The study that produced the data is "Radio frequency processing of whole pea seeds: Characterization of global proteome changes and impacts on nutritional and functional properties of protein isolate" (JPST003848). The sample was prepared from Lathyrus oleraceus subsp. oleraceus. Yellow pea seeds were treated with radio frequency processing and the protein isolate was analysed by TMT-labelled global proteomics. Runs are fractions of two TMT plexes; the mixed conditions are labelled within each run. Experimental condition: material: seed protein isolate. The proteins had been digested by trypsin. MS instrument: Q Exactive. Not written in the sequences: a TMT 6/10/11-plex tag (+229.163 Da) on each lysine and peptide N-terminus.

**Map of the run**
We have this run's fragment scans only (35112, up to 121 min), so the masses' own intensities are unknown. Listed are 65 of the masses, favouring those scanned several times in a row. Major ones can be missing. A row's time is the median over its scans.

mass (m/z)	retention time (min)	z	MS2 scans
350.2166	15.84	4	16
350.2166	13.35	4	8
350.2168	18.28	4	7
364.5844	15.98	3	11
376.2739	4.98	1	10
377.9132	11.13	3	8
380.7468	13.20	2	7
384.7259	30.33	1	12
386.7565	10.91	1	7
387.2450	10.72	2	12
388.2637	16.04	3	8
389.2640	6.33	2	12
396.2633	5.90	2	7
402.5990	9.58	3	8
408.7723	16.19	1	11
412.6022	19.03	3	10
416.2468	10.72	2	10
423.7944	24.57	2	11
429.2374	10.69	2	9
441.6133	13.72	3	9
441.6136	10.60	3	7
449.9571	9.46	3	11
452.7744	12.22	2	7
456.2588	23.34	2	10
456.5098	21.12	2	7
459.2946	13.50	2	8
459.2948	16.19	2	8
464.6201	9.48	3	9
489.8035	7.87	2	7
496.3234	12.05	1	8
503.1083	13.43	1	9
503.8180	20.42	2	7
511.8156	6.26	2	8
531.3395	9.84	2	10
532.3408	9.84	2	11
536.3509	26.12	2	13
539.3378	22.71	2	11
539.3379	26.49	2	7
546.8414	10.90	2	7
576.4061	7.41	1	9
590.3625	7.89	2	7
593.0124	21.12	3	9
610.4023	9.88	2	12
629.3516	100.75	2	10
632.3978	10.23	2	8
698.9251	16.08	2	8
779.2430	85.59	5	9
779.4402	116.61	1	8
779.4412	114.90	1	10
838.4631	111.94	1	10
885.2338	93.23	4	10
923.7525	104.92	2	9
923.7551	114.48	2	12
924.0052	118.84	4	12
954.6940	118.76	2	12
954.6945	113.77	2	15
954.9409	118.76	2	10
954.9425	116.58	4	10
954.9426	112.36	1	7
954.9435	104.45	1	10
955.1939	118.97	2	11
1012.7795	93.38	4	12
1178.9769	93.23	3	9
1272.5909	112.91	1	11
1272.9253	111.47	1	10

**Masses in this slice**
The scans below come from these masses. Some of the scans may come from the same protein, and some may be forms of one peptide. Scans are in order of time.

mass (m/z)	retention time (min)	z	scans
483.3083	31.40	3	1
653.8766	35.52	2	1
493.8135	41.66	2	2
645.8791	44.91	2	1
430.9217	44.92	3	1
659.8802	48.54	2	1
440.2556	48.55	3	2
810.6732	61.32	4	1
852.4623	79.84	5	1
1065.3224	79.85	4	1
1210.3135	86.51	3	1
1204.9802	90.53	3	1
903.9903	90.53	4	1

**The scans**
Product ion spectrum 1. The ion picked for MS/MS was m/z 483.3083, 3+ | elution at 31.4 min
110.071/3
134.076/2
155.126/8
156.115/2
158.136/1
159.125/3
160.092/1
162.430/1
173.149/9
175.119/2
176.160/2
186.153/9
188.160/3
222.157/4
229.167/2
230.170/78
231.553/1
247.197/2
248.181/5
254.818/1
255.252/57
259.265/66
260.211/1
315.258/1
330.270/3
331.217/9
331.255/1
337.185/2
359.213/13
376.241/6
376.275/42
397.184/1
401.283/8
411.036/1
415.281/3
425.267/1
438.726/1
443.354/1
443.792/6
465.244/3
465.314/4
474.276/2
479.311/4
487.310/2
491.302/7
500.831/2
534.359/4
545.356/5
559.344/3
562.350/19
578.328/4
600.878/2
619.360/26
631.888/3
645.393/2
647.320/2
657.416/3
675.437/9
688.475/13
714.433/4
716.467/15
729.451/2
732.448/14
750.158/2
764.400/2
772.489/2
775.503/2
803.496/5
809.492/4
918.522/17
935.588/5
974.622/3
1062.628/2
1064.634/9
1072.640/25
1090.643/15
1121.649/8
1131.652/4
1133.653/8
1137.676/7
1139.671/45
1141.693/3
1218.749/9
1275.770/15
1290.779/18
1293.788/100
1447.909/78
Rank 1: EKLGADK
Confidence in the match: confident
From: SMP domain-containing protein (KIW84_061670, A0A9D4W6B4)
Assignments:
m/z 376.275: y1
m/z 491.302: y2
m/z 619.360: y4
m/z 732.448: y5
m/z 545.356: y6^2
m/z 359.213: b1
m/z 716.467: b2
m/z 415.281: b3^2
m/z 443.792: b4^2
m/z 479.311: b5^2
m/z 1072.640: b6
m/z 474.276: y2-17
m/z 714.433: y5-18
m/z 331.217: a1
m/z 688.475: a2
m/z 1447.909: prec
m/z 230.170: cleaved tag

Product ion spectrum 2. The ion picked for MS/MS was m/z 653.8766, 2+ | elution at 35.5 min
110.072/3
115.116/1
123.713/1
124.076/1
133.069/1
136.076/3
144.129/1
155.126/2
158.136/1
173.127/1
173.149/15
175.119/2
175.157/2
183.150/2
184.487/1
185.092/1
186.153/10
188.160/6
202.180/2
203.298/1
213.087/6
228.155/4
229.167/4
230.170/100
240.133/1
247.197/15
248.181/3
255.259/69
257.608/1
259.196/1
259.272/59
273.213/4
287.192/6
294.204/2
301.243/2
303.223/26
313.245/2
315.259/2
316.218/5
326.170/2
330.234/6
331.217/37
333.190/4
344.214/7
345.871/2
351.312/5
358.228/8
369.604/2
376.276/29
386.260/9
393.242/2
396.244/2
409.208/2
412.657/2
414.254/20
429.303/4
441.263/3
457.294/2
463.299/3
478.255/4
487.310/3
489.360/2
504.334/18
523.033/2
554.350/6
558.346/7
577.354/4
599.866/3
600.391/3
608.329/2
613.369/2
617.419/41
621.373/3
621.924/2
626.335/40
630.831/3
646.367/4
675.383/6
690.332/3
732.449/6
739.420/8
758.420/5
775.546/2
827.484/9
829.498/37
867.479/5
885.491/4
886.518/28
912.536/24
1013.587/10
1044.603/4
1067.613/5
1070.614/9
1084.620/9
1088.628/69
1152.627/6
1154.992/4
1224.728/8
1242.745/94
Rank 1: TM(+15.99)PDLQK
Confidence in the match: confident
From: SMP domain-containing protein (KIW84_061670, A0A9D4W6B4)
Assignments:
m/z 376.276: y1
m/z 504.334: y2
m/z 617.419: y3
m/z 732.449: y4
m/z 829.498: y5
m/z 331.217: b1
m/z 478.255: b2
m/z 690.332: b4
m/z 487.310: y2-17
m/z 600.391: y3-17
m/z 912.536: y6-64
m/z 414.254: b2-64
m/z 626.335: b4-64
m/z 739.420: b5-64
m/z 867.479: b6-64
m/z 303.223: a1
m/z 326.170: internal PDL
m/z 230.170: cleaved tag

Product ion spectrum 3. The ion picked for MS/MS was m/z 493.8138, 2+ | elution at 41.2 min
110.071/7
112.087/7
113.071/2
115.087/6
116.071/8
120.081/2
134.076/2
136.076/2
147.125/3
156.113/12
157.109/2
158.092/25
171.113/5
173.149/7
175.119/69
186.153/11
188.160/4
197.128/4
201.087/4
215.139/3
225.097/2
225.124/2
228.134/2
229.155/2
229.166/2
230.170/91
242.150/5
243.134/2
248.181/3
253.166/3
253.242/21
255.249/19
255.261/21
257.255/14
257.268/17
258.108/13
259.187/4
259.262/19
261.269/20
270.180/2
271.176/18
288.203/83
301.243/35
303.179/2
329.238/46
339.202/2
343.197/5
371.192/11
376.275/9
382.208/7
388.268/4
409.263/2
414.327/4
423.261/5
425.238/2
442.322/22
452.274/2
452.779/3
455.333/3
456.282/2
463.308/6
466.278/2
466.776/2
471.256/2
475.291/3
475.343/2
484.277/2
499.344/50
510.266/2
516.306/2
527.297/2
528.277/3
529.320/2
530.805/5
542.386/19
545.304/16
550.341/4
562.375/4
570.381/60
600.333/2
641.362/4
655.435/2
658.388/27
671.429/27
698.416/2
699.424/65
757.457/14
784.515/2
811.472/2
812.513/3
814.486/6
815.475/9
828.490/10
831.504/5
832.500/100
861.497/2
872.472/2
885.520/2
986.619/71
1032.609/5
Rank 1: VIGAELR
Confidence in the match: confident
From: SMP domain-containing protein (KIW84_061670, A0A9D4W6B4)
Assignments:
m/z 175.119: y1
m/z 288.203: y2
m/z 545.304: y5
m/z 658.388: y6
m/z 329.238: b1
m/z 442.322: b2
m/z 499.344: b3
m/z 570.381: b4
m/z 699.424: b5
m/z 812.513: b6
m/z 157.109: y1-18
m/z 158.092: y1-17
m/z 271.176: y2-17
m/z 471.256: y4-17
m/z 527.297: y5-18
m/z 528.277: y5-17
m/z 641.362: y6-17
m/z 301.243: a1
m/z 414.327: a2
m/z 542.386: a4
m/z 671.429: a5
m/z 784.515: a6
m/z 986.619: prec
m/z 171.113: internal IG
m/z 201.087: internal AE
m/z 215.139: internal EL-28
m/z 225.124: internal EL-18
m/z 242.150: internal IGA
m/z 243.134: internal EL
m/z 258.108: internal GAE
m/z 371.192: internal IGAE
m/z 112.087: imm(R-17)
m/z 230.170: cleaved tag

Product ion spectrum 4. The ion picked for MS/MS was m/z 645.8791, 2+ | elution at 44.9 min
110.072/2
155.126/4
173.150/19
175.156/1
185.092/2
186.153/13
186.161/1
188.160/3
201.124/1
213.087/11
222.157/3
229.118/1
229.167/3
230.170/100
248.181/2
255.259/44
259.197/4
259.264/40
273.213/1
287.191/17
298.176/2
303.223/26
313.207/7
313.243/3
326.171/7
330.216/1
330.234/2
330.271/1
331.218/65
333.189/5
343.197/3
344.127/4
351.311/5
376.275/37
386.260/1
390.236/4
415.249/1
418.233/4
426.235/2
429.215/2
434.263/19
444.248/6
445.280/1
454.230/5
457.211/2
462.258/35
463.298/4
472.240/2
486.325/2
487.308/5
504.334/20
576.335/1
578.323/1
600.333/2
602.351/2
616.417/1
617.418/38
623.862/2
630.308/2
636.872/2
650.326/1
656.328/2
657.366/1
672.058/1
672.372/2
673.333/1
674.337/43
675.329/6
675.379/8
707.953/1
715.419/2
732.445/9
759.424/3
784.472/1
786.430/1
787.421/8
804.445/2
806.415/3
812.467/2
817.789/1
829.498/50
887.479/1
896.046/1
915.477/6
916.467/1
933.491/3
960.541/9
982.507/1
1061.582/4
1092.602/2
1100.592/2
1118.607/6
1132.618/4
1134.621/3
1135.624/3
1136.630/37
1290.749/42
Relative to scan 2, this peptide measures about 16.00 Da lighter. The peaks in common include scan 2's b1, y1, y2, y3, y4 and y5. Moved by the same mass: scan 2's b2 to 462.258, b4 to 674.337.
Rank 1: TMPDLQK
Confidence in the match: confident
From: SMP domain-containing protein (KIW84_061670, A0A9D4W6B4)
Assignments:
m/z 376.275: y1
m/z 504.334: y2
m/z 617.418: y3
m/z 732.445: y4
m/z 829.498: y5
m/z 415.249: y5^2
m/z 960.541: y6
m/z 331.218: b1
m/z 462.258: b2
m/z 674.337: b4
m/z 787.421: b5
m/z 915.477: b6
m/z 486.325: y2-18
m/z 487.308: y2-17
m/z 715.419: y4-17
m/z 812.467: y5-17
m/z 444.248: b2-18
m/z 656.328: b4-18
m/z 303.223: a1
m/z 434.263: a2
m/z 759.424: a5
m/z 887.479: a6
m/z 636.872: prec-18^2
m/z 1290.749: prec
m/z 185.092: internal PD-28
m/z 201.124: internal DL-28
m/z 213.087: internal PD
m/z 229.118: internal DL
m/z 326.171: internal PDL
m/z 344.127: internal MPD
m/z 454.230: internal PDLQ
m/z 457.211: internal MPDL
m/z 230.170: cleaved tag

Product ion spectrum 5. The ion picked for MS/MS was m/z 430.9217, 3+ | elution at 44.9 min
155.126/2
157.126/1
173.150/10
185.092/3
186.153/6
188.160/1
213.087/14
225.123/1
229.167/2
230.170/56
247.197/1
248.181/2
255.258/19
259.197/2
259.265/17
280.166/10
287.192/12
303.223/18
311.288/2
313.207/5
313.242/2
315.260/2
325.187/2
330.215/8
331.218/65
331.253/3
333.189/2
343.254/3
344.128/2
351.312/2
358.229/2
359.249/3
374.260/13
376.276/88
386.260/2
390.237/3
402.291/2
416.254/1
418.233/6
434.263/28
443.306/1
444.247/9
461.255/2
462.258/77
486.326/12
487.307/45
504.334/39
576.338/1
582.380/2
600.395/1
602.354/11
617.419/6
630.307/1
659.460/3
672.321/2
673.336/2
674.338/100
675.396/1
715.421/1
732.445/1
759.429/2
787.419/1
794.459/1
Same neutral mass as scan 4, at another charge and at about the same time. Recurring here: scan 4's b1, b2, b4, b5, y1, y2, y3 and y4.
Rank 1: TMPDLQK
Confidence in the match: confident
From: SMP domain-containing protein (KIW84_061670, A0A9D4W6B4)
Assignments:
m/z 376.276: y1
m/z 504.334: y2
m/z 617.419: y3
m/z 732.445: y4
m/z 331.218: b1
m/z 462.258: b2
m/z 674.338: b4
m/z 787.419: b5
m/z 359.249: y1-17
m/z 486.326: y2-18
m/z 487.307: y2-17
m/z 600.395: y3-17
m/z 715.421: y4-17
m/z 444.247: b2-18
m/z 303.223: a1
m/z 434.263: a2
m/z 759.429: a5
m/z 185.092: internal PD-28
m/z 213.087: internal PD
m/z 344.128: internal MPD
m/z 230.170: cleaved tag

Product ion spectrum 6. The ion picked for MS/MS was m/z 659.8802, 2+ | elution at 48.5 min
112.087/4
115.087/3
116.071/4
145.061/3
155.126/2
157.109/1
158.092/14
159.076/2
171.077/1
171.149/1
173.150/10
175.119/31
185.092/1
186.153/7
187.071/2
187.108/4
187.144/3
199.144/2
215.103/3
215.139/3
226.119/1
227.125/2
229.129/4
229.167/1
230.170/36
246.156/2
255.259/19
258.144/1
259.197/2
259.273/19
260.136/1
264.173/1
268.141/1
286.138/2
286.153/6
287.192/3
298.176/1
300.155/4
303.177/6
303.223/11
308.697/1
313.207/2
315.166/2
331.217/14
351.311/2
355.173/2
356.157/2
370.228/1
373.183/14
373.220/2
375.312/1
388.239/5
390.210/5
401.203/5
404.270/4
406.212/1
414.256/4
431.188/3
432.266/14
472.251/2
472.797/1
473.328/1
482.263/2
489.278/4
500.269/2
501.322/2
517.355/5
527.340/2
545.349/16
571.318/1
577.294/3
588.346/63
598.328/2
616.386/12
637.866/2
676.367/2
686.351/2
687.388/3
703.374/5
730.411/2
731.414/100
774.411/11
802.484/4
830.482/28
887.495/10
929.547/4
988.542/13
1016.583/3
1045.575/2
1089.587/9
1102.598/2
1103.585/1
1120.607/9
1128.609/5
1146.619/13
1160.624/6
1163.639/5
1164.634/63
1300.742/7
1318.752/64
Rank 1: TTLADVVSGAR
Confidence in the match: confident
From: SMP domain-containing protein (KIW84_061670, A0A9D4W6B4)
Assignments:
m/z 175.119: y1
m/z 246.156: y2
m/z 303.177: y3
m/z 390.210: y4
m/z 489.278: y5
m/z 588.346: y6
m/z 703.374: y7
m/z 774.411: y8
m/z 887.495: y9
m/z 988.542: y10
m/z 331.217: b1
m/z 432.266: b2
m/z 545.349: b3
m/z 616.386: b4
m/z 731.414: b5
m/z 830.482: b6
m/z 929.547: b7
m/z 1016.583: b8
m/z 157.109: y1-18
m/z 158.092: y1-17
m/z 229.129: y2-17
m/z 286.153: y3-17
m/z 373.183: y4-17
m/z 472.251: y5-17
m/z 571.318: y6-17
m/z 686.351: y7-17
m/z 414.256: b2-18
m/z 527.340: b3-18
m/z 303.223: a1
m/z 404.270: a2
m/z 517.355: a3
m/z 802.484: a6
m/z 1318.752: prec
m/z 145.061: internal SG
m/z 159.076: internal AD-28
m/z 171.149: internal VV-28
m/z 187.071: internal AD
m/z 187.108: internal VS
m/z 187.144: internal TL-28
m/z 199.144: internal VV
m/z 215.103: internal DV
m/z 215.139: internal TL
m/z 286.138: internal ADV
m/z 300.155: internal LAD
m/z 315.166: internal VSGA
m/z 401.203: internal TLAD
m/z 112.087: imm(R-17)
m/z 230.170: cleaved tag

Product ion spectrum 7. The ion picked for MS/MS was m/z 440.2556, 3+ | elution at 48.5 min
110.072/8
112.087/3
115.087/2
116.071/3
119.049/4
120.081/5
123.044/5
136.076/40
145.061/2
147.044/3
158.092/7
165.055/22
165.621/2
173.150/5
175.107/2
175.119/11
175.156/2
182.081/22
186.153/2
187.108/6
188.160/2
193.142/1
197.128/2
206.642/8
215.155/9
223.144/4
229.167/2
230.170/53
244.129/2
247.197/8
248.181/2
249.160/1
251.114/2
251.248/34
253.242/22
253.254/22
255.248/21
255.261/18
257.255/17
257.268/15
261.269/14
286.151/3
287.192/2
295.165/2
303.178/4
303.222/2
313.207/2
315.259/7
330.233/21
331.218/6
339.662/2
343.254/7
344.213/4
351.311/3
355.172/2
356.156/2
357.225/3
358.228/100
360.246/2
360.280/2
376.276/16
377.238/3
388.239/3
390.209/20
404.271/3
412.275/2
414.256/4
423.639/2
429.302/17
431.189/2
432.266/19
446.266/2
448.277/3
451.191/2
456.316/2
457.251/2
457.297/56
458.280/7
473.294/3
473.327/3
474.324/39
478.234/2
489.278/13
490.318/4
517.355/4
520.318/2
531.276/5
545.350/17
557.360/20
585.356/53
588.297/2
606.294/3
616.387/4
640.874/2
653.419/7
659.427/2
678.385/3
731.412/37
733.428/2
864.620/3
The same neutral mass as scan 6, in a different charge state and at about the same time. The peaks in common include that scan's b2, b3, b4, b5, y1, y3, y4 and y5.
Rank 1: TTLADVVSGAR
Confidence in the match: confident
From: SMP domain-containing protein (KIW84_061670, A0A9D4W6B4)
Assignments:
m/z 175.119: y1
m/z 303.178: y3
m/z 390.209: y4
m/z 489.278: y5
m/z 331.218: b1
m/z 432.266: b2
m/z 545.350: b3
m/z 616.387: b4
m/z 731.412: b5
m/z 158.092: y1-17
m/z 286.151: y3-17
m/z 414.256: b2-18
m/z 303.222: a1
m/z 404.271: a2
m/z 517.355: a3
m/z 112.087: imm(R-17)
m/z 230.170: cleaved tag

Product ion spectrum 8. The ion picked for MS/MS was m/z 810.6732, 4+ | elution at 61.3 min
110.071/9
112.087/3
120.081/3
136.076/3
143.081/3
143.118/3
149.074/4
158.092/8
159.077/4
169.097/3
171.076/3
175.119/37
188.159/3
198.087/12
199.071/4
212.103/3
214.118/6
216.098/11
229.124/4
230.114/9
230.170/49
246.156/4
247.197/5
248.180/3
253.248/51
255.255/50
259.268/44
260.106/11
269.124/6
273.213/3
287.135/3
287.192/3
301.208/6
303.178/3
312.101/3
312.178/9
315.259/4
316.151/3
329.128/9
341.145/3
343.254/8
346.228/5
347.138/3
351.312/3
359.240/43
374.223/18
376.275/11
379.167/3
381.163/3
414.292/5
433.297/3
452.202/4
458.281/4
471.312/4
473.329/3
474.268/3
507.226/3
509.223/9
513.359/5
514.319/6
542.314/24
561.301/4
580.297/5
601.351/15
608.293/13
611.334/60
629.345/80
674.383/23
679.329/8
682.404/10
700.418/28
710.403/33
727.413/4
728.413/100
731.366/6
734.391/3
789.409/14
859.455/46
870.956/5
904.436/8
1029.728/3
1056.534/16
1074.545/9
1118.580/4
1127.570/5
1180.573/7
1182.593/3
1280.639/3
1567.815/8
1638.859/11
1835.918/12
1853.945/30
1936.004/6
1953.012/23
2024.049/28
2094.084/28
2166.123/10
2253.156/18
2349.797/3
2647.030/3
Rank 1: GSPASVMQSAAAVNTATGLVHRDDISDIAR
Confidence in the match: confident
From: SMP domain-containing protein (KIW84_061670, A0A9D4W6B4)
Assignments:
m/z 175.119: y1
m/z 246.156: y2
m/z 359.240: y3
m/z 474.268: y4
m/z 561.301: y5
m/z 674.383: y6
m/z 789.409: y7
m/z 904.436: y8
m/z 1567.815: y14
m/z 1638.859: y15
m/z 1853.945: y17
m/z 1953.012: y18
m/z 2024.049: y19
m/z 2166.123: y21
m/z 2253.156: y22
m/z 287.192: b1
m/z 374.223: b2
m/z 542.314: b4
m/z 629.345: b5
m/z 728.413: b6
m/z 859.455: b7
m/z 1074.545: b9
m/z 158.092: y1-17
m/z 229.124: y4-17^2
m/z 1180.573: y10-17
m/z 1182.593: y23-17^2
m/z 611.334: b5-18
m/z 710.403: b6-18
m/z 1056.534: b9-18
m/z 1127.570: b10-18
m/z 346.228: a2
m/z 514.319: a4
m/z 601.351: a5
m/z 700.418: a6
m/z 143.081: internal AA
m/z 159.077: internal AS
m/z 169.097: internal PA
m/z 198.087: internal QS-18
m/z 212.103: internal SAA-18
m/z 214.118: internal VN
m/z 216.098: internal QS
m/z 230.114: internal SAA
m/z 260.106: internal MQ
m/z 269.124: internal QSA-18
m/z 287.135: internal QSA
m/z 316.151: internal DIS
m/z 329.128: internal MQS-18
m/z 347.138: internal MQS
m/z 110.071: imm(H)
m/z 112.087: imm(R-17)
m/z 230.170: cleaved tag

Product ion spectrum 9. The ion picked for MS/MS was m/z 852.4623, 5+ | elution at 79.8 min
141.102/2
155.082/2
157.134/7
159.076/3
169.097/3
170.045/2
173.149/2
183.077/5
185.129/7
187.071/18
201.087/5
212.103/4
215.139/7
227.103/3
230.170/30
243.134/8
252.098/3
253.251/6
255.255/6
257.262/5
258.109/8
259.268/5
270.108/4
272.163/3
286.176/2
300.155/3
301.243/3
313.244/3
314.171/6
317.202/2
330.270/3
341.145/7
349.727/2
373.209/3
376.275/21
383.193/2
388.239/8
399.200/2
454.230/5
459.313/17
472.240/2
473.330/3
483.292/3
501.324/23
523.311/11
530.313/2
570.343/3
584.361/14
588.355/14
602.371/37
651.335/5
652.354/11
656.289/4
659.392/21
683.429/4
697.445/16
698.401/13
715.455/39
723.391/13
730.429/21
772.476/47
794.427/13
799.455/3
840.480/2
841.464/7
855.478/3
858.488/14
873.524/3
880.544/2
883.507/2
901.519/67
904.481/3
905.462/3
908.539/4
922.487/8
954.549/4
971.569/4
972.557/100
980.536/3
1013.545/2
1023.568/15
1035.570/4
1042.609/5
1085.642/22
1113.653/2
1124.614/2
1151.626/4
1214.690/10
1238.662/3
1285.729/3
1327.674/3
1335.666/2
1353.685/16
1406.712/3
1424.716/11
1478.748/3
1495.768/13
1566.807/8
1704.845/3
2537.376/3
Rank 1: SAITIGEALEASALTPAGDKPLDQSDAAAIQAAEM(+15.99)K
Confidence in the match: confident
From: SMP domain-containing protein (KIW84_061670, A0A9D4W6B4)
Assignments:
m/z 376.275: y1
m/z 523.311: y2
m/z 652.354: y3
m/z 723.391: y4
m/z 794.427: y5
m/z 922.487: y6
m/z 1035.570: y7
m/z 317.202: b1
m/z 388.239: b2
m/z 501.324: b3
m/z 602.371: b4
m/z 715.455: b5
m/z 772.476: b6
m/z 901.519: b7
m/z 972.557: b8
m/z 1085.642: b9
m/z 1214.690: b10
m/z 1285.729: b11
m/z 459.313: y2-64
m/z 588.355: y3-64
m/z 659.392: y4-64
m/z 730.429: y5-64
m/z 858.488: y6-64
m/z 904.481: y6-18
m/z 905.462: y6-17
m/z 971.569: y7-64
m/z 1042.609: y8-64
m/z 1113.653: y9-64
m/z 2537.376: y21-64
m/z 584.361: b4-18
m/z 697.445: b5-18
m/z 883.507: b7-18
m/z 954.549: b8-18
m/z 473.330: a3
m/z 873.524: a7
m/z 141.102: internal PA-28
m/z 157.134: internal AI-28
m/z 159.076: internal AS
m/z 169.097: internal PA
m/z 183.077: internal EA-18
m/z 185.129: internal AI
m/z 187.071: internal GE
m/z 201.087: internal EA
m/z 215.139: internal IT
m/z 243.134: internal LE
m/z 258.109: internal GEA
m/z 272.163: internal TIG
m/z 286.176: internal AIT
m/z 300.155: internal IGE
m/z 314.171: internal EAL
m/z 341.145: internal PAGD
m/z 373.209: internal SALT
m/z 454.230: internal PLDQ
m/z 530.313: internal GDK
m/z 570.343: internal DKP
m/z 656.289: internal PLDQSD
m/z 683.429: internal DKPL
m/z 698.401: internal PAGDK
m/z 230.170: cleaved tag

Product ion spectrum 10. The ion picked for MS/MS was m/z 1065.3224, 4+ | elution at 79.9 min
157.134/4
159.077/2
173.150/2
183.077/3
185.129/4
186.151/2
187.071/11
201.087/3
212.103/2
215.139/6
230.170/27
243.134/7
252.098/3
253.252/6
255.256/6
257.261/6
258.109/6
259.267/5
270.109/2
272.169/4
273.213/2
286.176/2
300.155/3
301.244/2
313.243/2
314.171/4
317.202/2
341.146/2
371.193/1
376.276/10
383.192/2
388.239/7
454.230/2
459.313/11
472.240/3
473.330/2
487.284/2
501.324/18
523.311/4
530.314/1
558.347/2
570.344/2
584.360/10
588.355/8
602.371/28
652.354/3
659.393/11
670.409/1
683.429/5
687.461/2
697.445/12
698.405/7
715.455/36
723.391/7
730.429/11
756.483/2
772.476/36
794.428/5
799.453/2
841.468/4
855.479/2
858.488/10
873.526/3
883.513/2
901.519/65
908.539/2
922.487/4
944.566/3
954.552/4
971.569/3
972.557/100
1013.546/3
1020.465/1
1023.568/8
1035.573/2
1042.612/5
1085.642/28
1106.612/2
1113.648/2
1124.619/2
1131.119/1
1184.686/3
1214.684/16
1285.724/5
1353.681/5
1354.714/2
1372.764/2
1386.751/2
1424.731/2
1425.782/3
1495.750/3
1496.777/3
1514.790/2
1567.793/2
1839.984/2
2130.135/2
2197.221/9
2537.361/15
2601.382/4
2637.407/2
The same neutral mass as scan 9, at another charge and at about the same time. Shared peaks include scan 9's b11, y1, y2, y3, y4, y5, y6 and y7.
Rank 1: SAITIGEALEASALTPAGDKPLDQSDAAAIQAAEM(+15.99)K
Confidence in the match: confident
From: SMP domain-containing protein (KIW84_061670, A0A9D4W6B4)
Assignments:
m/z 376.276: y1
m/z 523.311: y2
m/z 652.354: y3
m/z 723.391: y4
m/z 794.428: y5
m/z 922.487: y6
m/z 1035.573: y7
m/z 1106.612: y8
m/z 1131.119: y17^2
m/z 2601.382: y21
m/z 317.202: b1
m/z 388.239: b2
m/z 501.324: b3
m/z 602.371: b4
m/z 715.455: b5
m/z 772.476: b6
m/z 901.519: b7
m/z 972.557: b8
m/z 1085.642: b9
m/z 1214.684: b10
m/z 1285.724: b11
m/z 1372.764: b12
m/z 459.313: y2-64
m/z 588.355: y3-64
m/z 659.393: y4-64
m/z 730.429: y5-64
m/z 858.488: y6-64
m/z 971.569: y7-64
m/z 1042.612: y8-64
m/z 1113.648: y9-64
m/z 1184.686: y10-64
m/z 1386.751: y12-64
m/z 2197.221: y17-64
m/z 2537.361: y21-64
m/z 584.360: b4-18
m/z 697.445: b5-18
m/z 883.513: b7-18
m/z 954.552: b8-18
m/z 1425.782: b13-18
m/z 473.330: a3
m/z 687.461: a5
m/z 873.526: a7
m/z 944.566: a8
m/z 157.134: internal AI-28
m/z 159.077: internal AS
m/z 183.077: internal EA-18
m/z 185.129: internal AI
m/z 187.071: internal GE
m/z 201.087: internal EA
m/z 215.139: internal IT
m/z 243.134: internal LE
m/z 258.109: internal GEA
m/z 286.176: internal AIT
m/z 300.155: internal IGE
m/z 314.171: internal EAL
m/z 341.146: internal PAGD
m/z 371.193: internal IGEA
m/z 454.230: internal PLDQ
m/z 530.314: internal GDK
m/z 570.344: internal DKP
m/z 683.429: internal DKPL
m/z 698.405: internal PAGDK
m/z 230.170: cleaved tag

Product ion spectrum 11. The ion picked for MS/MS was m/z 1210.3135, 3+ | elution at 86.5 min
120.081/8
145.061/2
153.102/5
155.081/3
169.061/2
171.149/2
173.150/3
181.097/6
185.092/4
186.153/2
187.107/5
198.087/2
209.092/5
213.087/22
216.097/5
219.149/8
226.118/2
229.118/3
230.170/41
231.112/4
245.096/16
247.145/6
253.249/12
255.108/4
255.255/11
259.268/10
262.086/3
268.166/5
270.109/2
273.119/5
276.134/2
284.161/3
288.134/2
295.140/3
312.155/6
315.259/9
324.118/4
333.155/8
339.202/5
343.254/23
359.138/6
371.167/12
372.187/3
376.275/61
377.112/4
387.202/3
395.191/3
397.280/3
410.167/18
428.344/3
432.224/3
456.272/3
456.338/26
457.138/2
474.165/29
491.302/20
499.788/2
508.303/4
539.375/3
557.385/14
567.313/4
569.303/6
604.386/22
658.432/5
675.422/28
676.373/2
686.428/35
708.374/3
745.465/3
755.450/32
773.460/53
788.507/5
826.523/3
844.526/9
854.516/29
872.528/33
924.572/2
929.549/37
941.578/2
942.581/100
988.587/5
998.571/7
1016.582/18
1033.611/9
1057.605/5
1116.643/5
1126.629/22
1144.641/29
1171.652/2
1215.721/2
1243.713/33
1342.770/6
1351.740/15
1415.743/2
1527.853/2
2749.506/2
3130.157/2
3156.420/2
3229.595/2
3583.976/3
Rank 1: LITESVGSQVVGQFVEPDVPM(+15.99)NDPGLALDK
Confidence in the match: confident
From: SMP domain-containing protein (KIW84_061670, A0A9D4W6B4)
Assignments:
m/z 376.275: y1
m/z 491.302: y2
m/z 604.386: y3
m/z 675.422: y4
m/z 788.507: y5
m/z 942.581: y7
m/z 1057.605: y8
m/z 1171.652: y9
m/z 1415.743: y11
m/z 708.374: y11^2
m/z 343.254: b1
m/z 456.338: b2
m/z 557.385: b3
m/z 686.428: b4
m/z 773.460: b5
m/z 872.528: b6
m/z 929.549: b7
m/z 1016.582: b8
m/z 1144.641: b9
m/z 1243.713: b10
m/z 1342.770: b11
m/z 1527.853: b13
m/z 924.572: y7-18
m/z 1351.740: y11-64
m/z 676.373: y11-64^2
m/z 539.375: b3-18
m/z 755.450: b5-18
m/z 854.516: b6-18
m/z 998.571: b8-18
m/z 1126.629: b9-18
m/z 315.259: a1
m/z 428.344: a2
m/z 658.432: a4
m/z 745.465: a5
m/z 988.587: a8
m/z 1116.643: a9
m/z 1215.721: a10
m/z 145.061: internal GS
m/z 155.081: internal PG
m/z 185.092: internal PD-28
m/z 187.107: internal SV
m/z 198.087: internal SQ-18
m/z 213.087: internal PD
m/z 216.097: internal SQ
m/z 219.149: internal FV-28
m/z 229.118: internal VE
m/z 245.096: internal PM(+15.99)
m/z 247.145: internal FV
m/z 255.108: internal GSQ-18
m/z 262.086: internal M(+15.99)N
m/z 268.166: internal PGL
m/z 270.109: internal DPG
m/z 273.119: internal GSQ
m/z 276.134: internal QF
m/z 312.155: internal PDV
m/z 333.155: internal GQF
m/z 339.202: internal PGLA
m/z 359.138: internal PM(+15.99)N
m/z 372.187: internal VGSQ
m/z 377.112: internal M(+15.99)ND
m/z 432.224: internal VGQF
m/z 474.165: internal PM(+15.99)ND
m/z 567.313: internal PGLALD
m/z 120.081: imm(F)
m/z 230.170: cleaved tag

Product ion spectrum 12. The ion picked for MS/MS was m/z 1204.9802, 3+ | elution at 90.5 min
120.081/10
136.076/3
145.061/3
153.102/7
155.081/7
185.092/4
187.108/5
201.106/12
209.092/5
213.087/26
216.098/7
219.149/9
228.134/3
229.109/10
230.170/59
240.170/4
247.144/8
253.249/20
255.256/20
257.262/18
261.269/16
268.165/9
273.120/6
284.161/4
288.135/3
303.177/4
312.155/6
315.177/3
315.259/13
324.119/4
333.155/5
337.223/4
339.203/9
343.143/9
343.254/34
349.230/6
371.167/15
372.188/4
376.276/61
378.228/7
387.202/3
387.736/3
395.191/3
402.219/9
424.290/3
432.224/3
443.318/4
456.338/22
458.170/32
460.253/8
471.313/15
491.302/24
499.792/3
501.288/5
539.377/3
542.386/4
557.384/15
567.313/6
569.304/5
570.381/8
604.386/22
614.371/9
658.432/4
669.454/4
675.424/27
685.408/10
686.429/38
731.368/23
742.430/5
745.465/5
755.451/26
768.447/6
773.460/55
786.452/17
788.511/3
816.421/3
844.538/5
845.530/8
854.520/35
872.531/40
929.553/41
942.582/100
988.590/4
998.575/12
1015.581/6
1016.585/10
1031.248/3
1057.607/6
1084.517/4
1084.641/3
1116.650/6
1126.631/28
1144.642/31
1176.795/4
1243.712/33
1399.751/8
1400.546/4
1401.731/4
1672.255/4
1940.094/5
Compared with scan 11, the neutral mass is about 16.00 Da lighter. Shared peaks include scan 11's b10, y1, y2, y3, y4, y5, y7 and y8. Moved by the same mass: scan 11's y11 to 1399.751.
Rank 1: LITESVGSQVVGQFVEPDVPMNDPGLALDK
Confidence in the match: confident
From: SMP domain-containing protein (KIW84_061670, A0A9D4W6B4)
Assignments:
m/z 376.276: y1
m/z 491.302: y2
m/z 604.386: y3
m/z 675.424: y4
m/z 788.511: y5
m/z 845.530: y6
m/z 942.582: y7
m/z 1057.607: y8
m/z 1399.751: y11
m/z 343.254: b1
m/z 456.338: b2
m/z 557.384: b3
m/z 686.429: b4
m/z 773.460: b5
m/z 872.531: b6
m/z 929.553: b7
m/z 1016.585: b8
m/z 1144.642: b9
m/z 1243.712: b10
m/z 539.377: b3-18
m/z 755.451: b5-18
m/z 854.520: b6-18
m/z 998.575: b8-18
m/z 1126.631: b9-18
m/z 315.259: a1
m/z 658.432: a4
m/z 745.465: a5
m/z 844.538: a6
m/z 988.590: a8
m/z 1116.650: a9
m/z 145.061: internal GS
m/z 155.081: internal PG
m/z 185.092: internal PD-28
m/z 187.108: internal SV
m/z 213.087: internal PD
m/z 216.098: internal SQ
m/z 219.149: internal FV-28
m/z 228.134: internal QV
m/z 247.144: internal FV
m/z 268.165: internal PGL
m/z 273.120: internal GSQ
m/z 312.155: internal PDV
m/z 333.155: internal GQF
m/z 339.203: internal PGLA
m/z 343.143: internal PMN
m/z 372.188: internal VGSQ
m/z 432.224: internal VGQF
m/z 458.170: internal PMND
m/z 567.313: internal PGLALD
m/z 120.081: imm(F)
m/z 230.170: cleaved tag

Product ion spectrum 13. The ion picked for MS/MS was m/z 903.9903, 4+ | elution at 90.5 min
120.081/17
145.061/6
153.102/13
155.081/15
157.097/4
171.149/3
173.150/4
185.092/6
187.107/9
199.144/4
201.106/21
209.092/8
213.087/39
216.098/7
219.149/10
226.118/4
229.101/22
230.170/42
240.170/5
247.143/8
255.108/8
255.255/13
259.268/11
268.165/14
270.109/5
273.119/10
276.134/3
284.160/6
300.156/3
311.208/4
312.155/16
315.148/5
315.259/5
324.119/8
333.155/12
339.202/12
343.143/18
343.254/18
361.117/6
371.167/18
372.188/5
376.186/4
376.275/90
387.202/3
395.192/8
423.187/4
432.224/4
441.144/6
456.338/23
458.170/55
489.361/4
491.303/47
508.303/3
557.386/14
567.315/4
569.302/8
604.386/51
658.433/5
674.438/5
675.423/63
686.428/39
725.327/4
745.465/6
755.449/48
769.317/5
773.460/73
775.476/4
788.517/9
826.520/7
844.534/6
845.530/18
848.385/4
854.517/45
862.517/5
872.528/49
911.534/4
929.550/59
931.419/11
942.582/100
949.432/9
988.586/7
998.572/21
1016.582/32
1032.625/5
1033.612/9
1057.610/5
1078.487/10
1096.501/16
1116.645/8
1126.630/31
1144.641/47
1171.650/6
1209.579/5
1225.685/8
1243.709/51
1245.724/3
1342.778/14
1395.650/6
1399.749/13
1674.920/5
The same neutral mass as scan 12, in a different charge state and at about the same time. Shared peaks include scan 12's y1, y2, y3, y4, y6, y7, y8 and y11.
Rank 1: LITESVGSQVVGQFVEPDVPMNDPGLALDK
Confidence in the match: confident
From: SMP domain-containing protein (KIW84_061670, A0A9D4W6B4)
Assignments:
m/z 376.275: y1
m/z 491.303: y2
m/z 604.386: y3
m/z 675.423: y4
m/z 845.530: y6
m/z 942.582: y7
m/z 1057.610: y8
m/z 1171.650: y9
m/z 1399.749: y11
m/z 343.254: b1
m/z 456.338: b2
m/z 557.386: b3
m/z 686.428: b4
m/z 773.460: b5
m/z 872.528: b6
m/z 929.550: b7
m/z 1016.582: b8
m/z 1144.641: b9
m/z 1243.709: b10
m/z 1342.778: b11
m/z 1674.920: b14
m/z 755.449: b5-18
m/z 854.517: b6-18
m/z 911.534: b7-18
m/z 998.572: b8-18
m/z 1126.630: b9-18
m/z 315.259: a1
m/z 658.433: a4
m/z 745.465: a5
m/z 844.534: a6
m/z 988.586: a8
m/z 1116.645: a9
m/z 145.061: internal GS
m/z 155.081: internal PG
m/z 157.097: internal VG
m/z 171.149: internal VV-28
m/z 185.092: internal PD-28
m/z 187.107: internal SV
m/z 199.144: internal VV
m/z 201.106: internal PM-28
m/z 213.087: internal PD
m/z 216.098: internal SQ
m/z 219.149: internal FV-28
m/z 229.101: internal PM
m/z 247.143: internal FV
m/z 255.108: internal GSQ-18
m/z 268.165: internal PGL
m/z 270.109: internal DPG
m/z 273.119: internal GSQ
m/z 276.134: internal QF
m/z 300.156: internal ALD
m/z 312.155: internal PDV
m/z 333.155: internal GQF
m/z 339.202: internal PGLA
m/z 343.143: internal PMN
m/z 361.117: internal MND
m/z 372.188: internal VGSQ
m/z 376.186: internal FVE
m/z 432.224: internal VGQF
m/z 458.170: internal PMND
m/z 567.315: internal PGLALD
m/z 120.081: imm(F)
m/z 230.170: cleaved tag

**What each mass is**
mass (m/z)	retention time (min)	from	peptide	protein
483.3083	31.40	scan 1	EKLGADK	SMP domain-containing protein (A0A9D4W6B4)
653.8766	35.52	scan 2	TM(+15.99)PDLQK	SMP domain-containing protein (A0A9D4W6B4)
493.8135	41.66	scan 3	VIGAELR	SMP domain-containing protein (A0A9D4W6B4)
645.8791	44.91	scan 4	TMPDLQK	SMP domain-containing protein (A0A9D4W6B4)
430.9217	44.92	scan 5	TMPDLQK	SMP domain-containing protein (A0A9D4W6B4)
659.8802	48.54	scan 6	TTLADVVSGAR	SMP domain-containing protein (A0A9D4W6B4)
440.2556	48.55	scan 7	TTLADVVSGAR	SMP domain-containing protein (A0A9D4W6B4)
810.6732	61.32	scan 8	GSPASVMQSAAAVNTATGLVHRDDISDIAR	SMP domain-containing protein (A0A9D4W6B4)
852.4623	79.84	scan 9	SAITIGEALEASALTPAGDKPLDQSDAAAIQAAEM(+15.99)K	SMP domain-containing protein (A0A9D4W6B4)
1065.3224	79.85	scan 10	SAITIGEALEASALTPAGDKPLDQSDAAAIQAAEM(+15.99)K	SMP domain-containing protein (A0A9D4W6B4)
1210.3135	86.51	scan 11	LITESVGSQVVGQFVEPDVPM(+15.99)NDPGLALDK	SMP domain-containing protein (A0A9D4W6B4)
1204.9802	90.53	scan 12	LITESVGSQVVGQFVEPDVPMNDPGLALDK	SMP domain-containing protein (A0A9D4W6B4)
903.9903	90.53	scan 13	LITESVGSQVVGQFVEPDVPMNDPGLALDK	SMP domain-containing protein (A0A9D4W6B4)

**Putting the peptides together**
- Scans 1, 2, 3, 4, 5, 6, 7, 8, 9, 10, 11, 12 and 13: 7 peptides of SMP domain-containing protein (KIW84_061670, A0A9D4W6B4). These scans cover residues 59-88, 104-169, 195-219 and 229-235 of its 265 residues.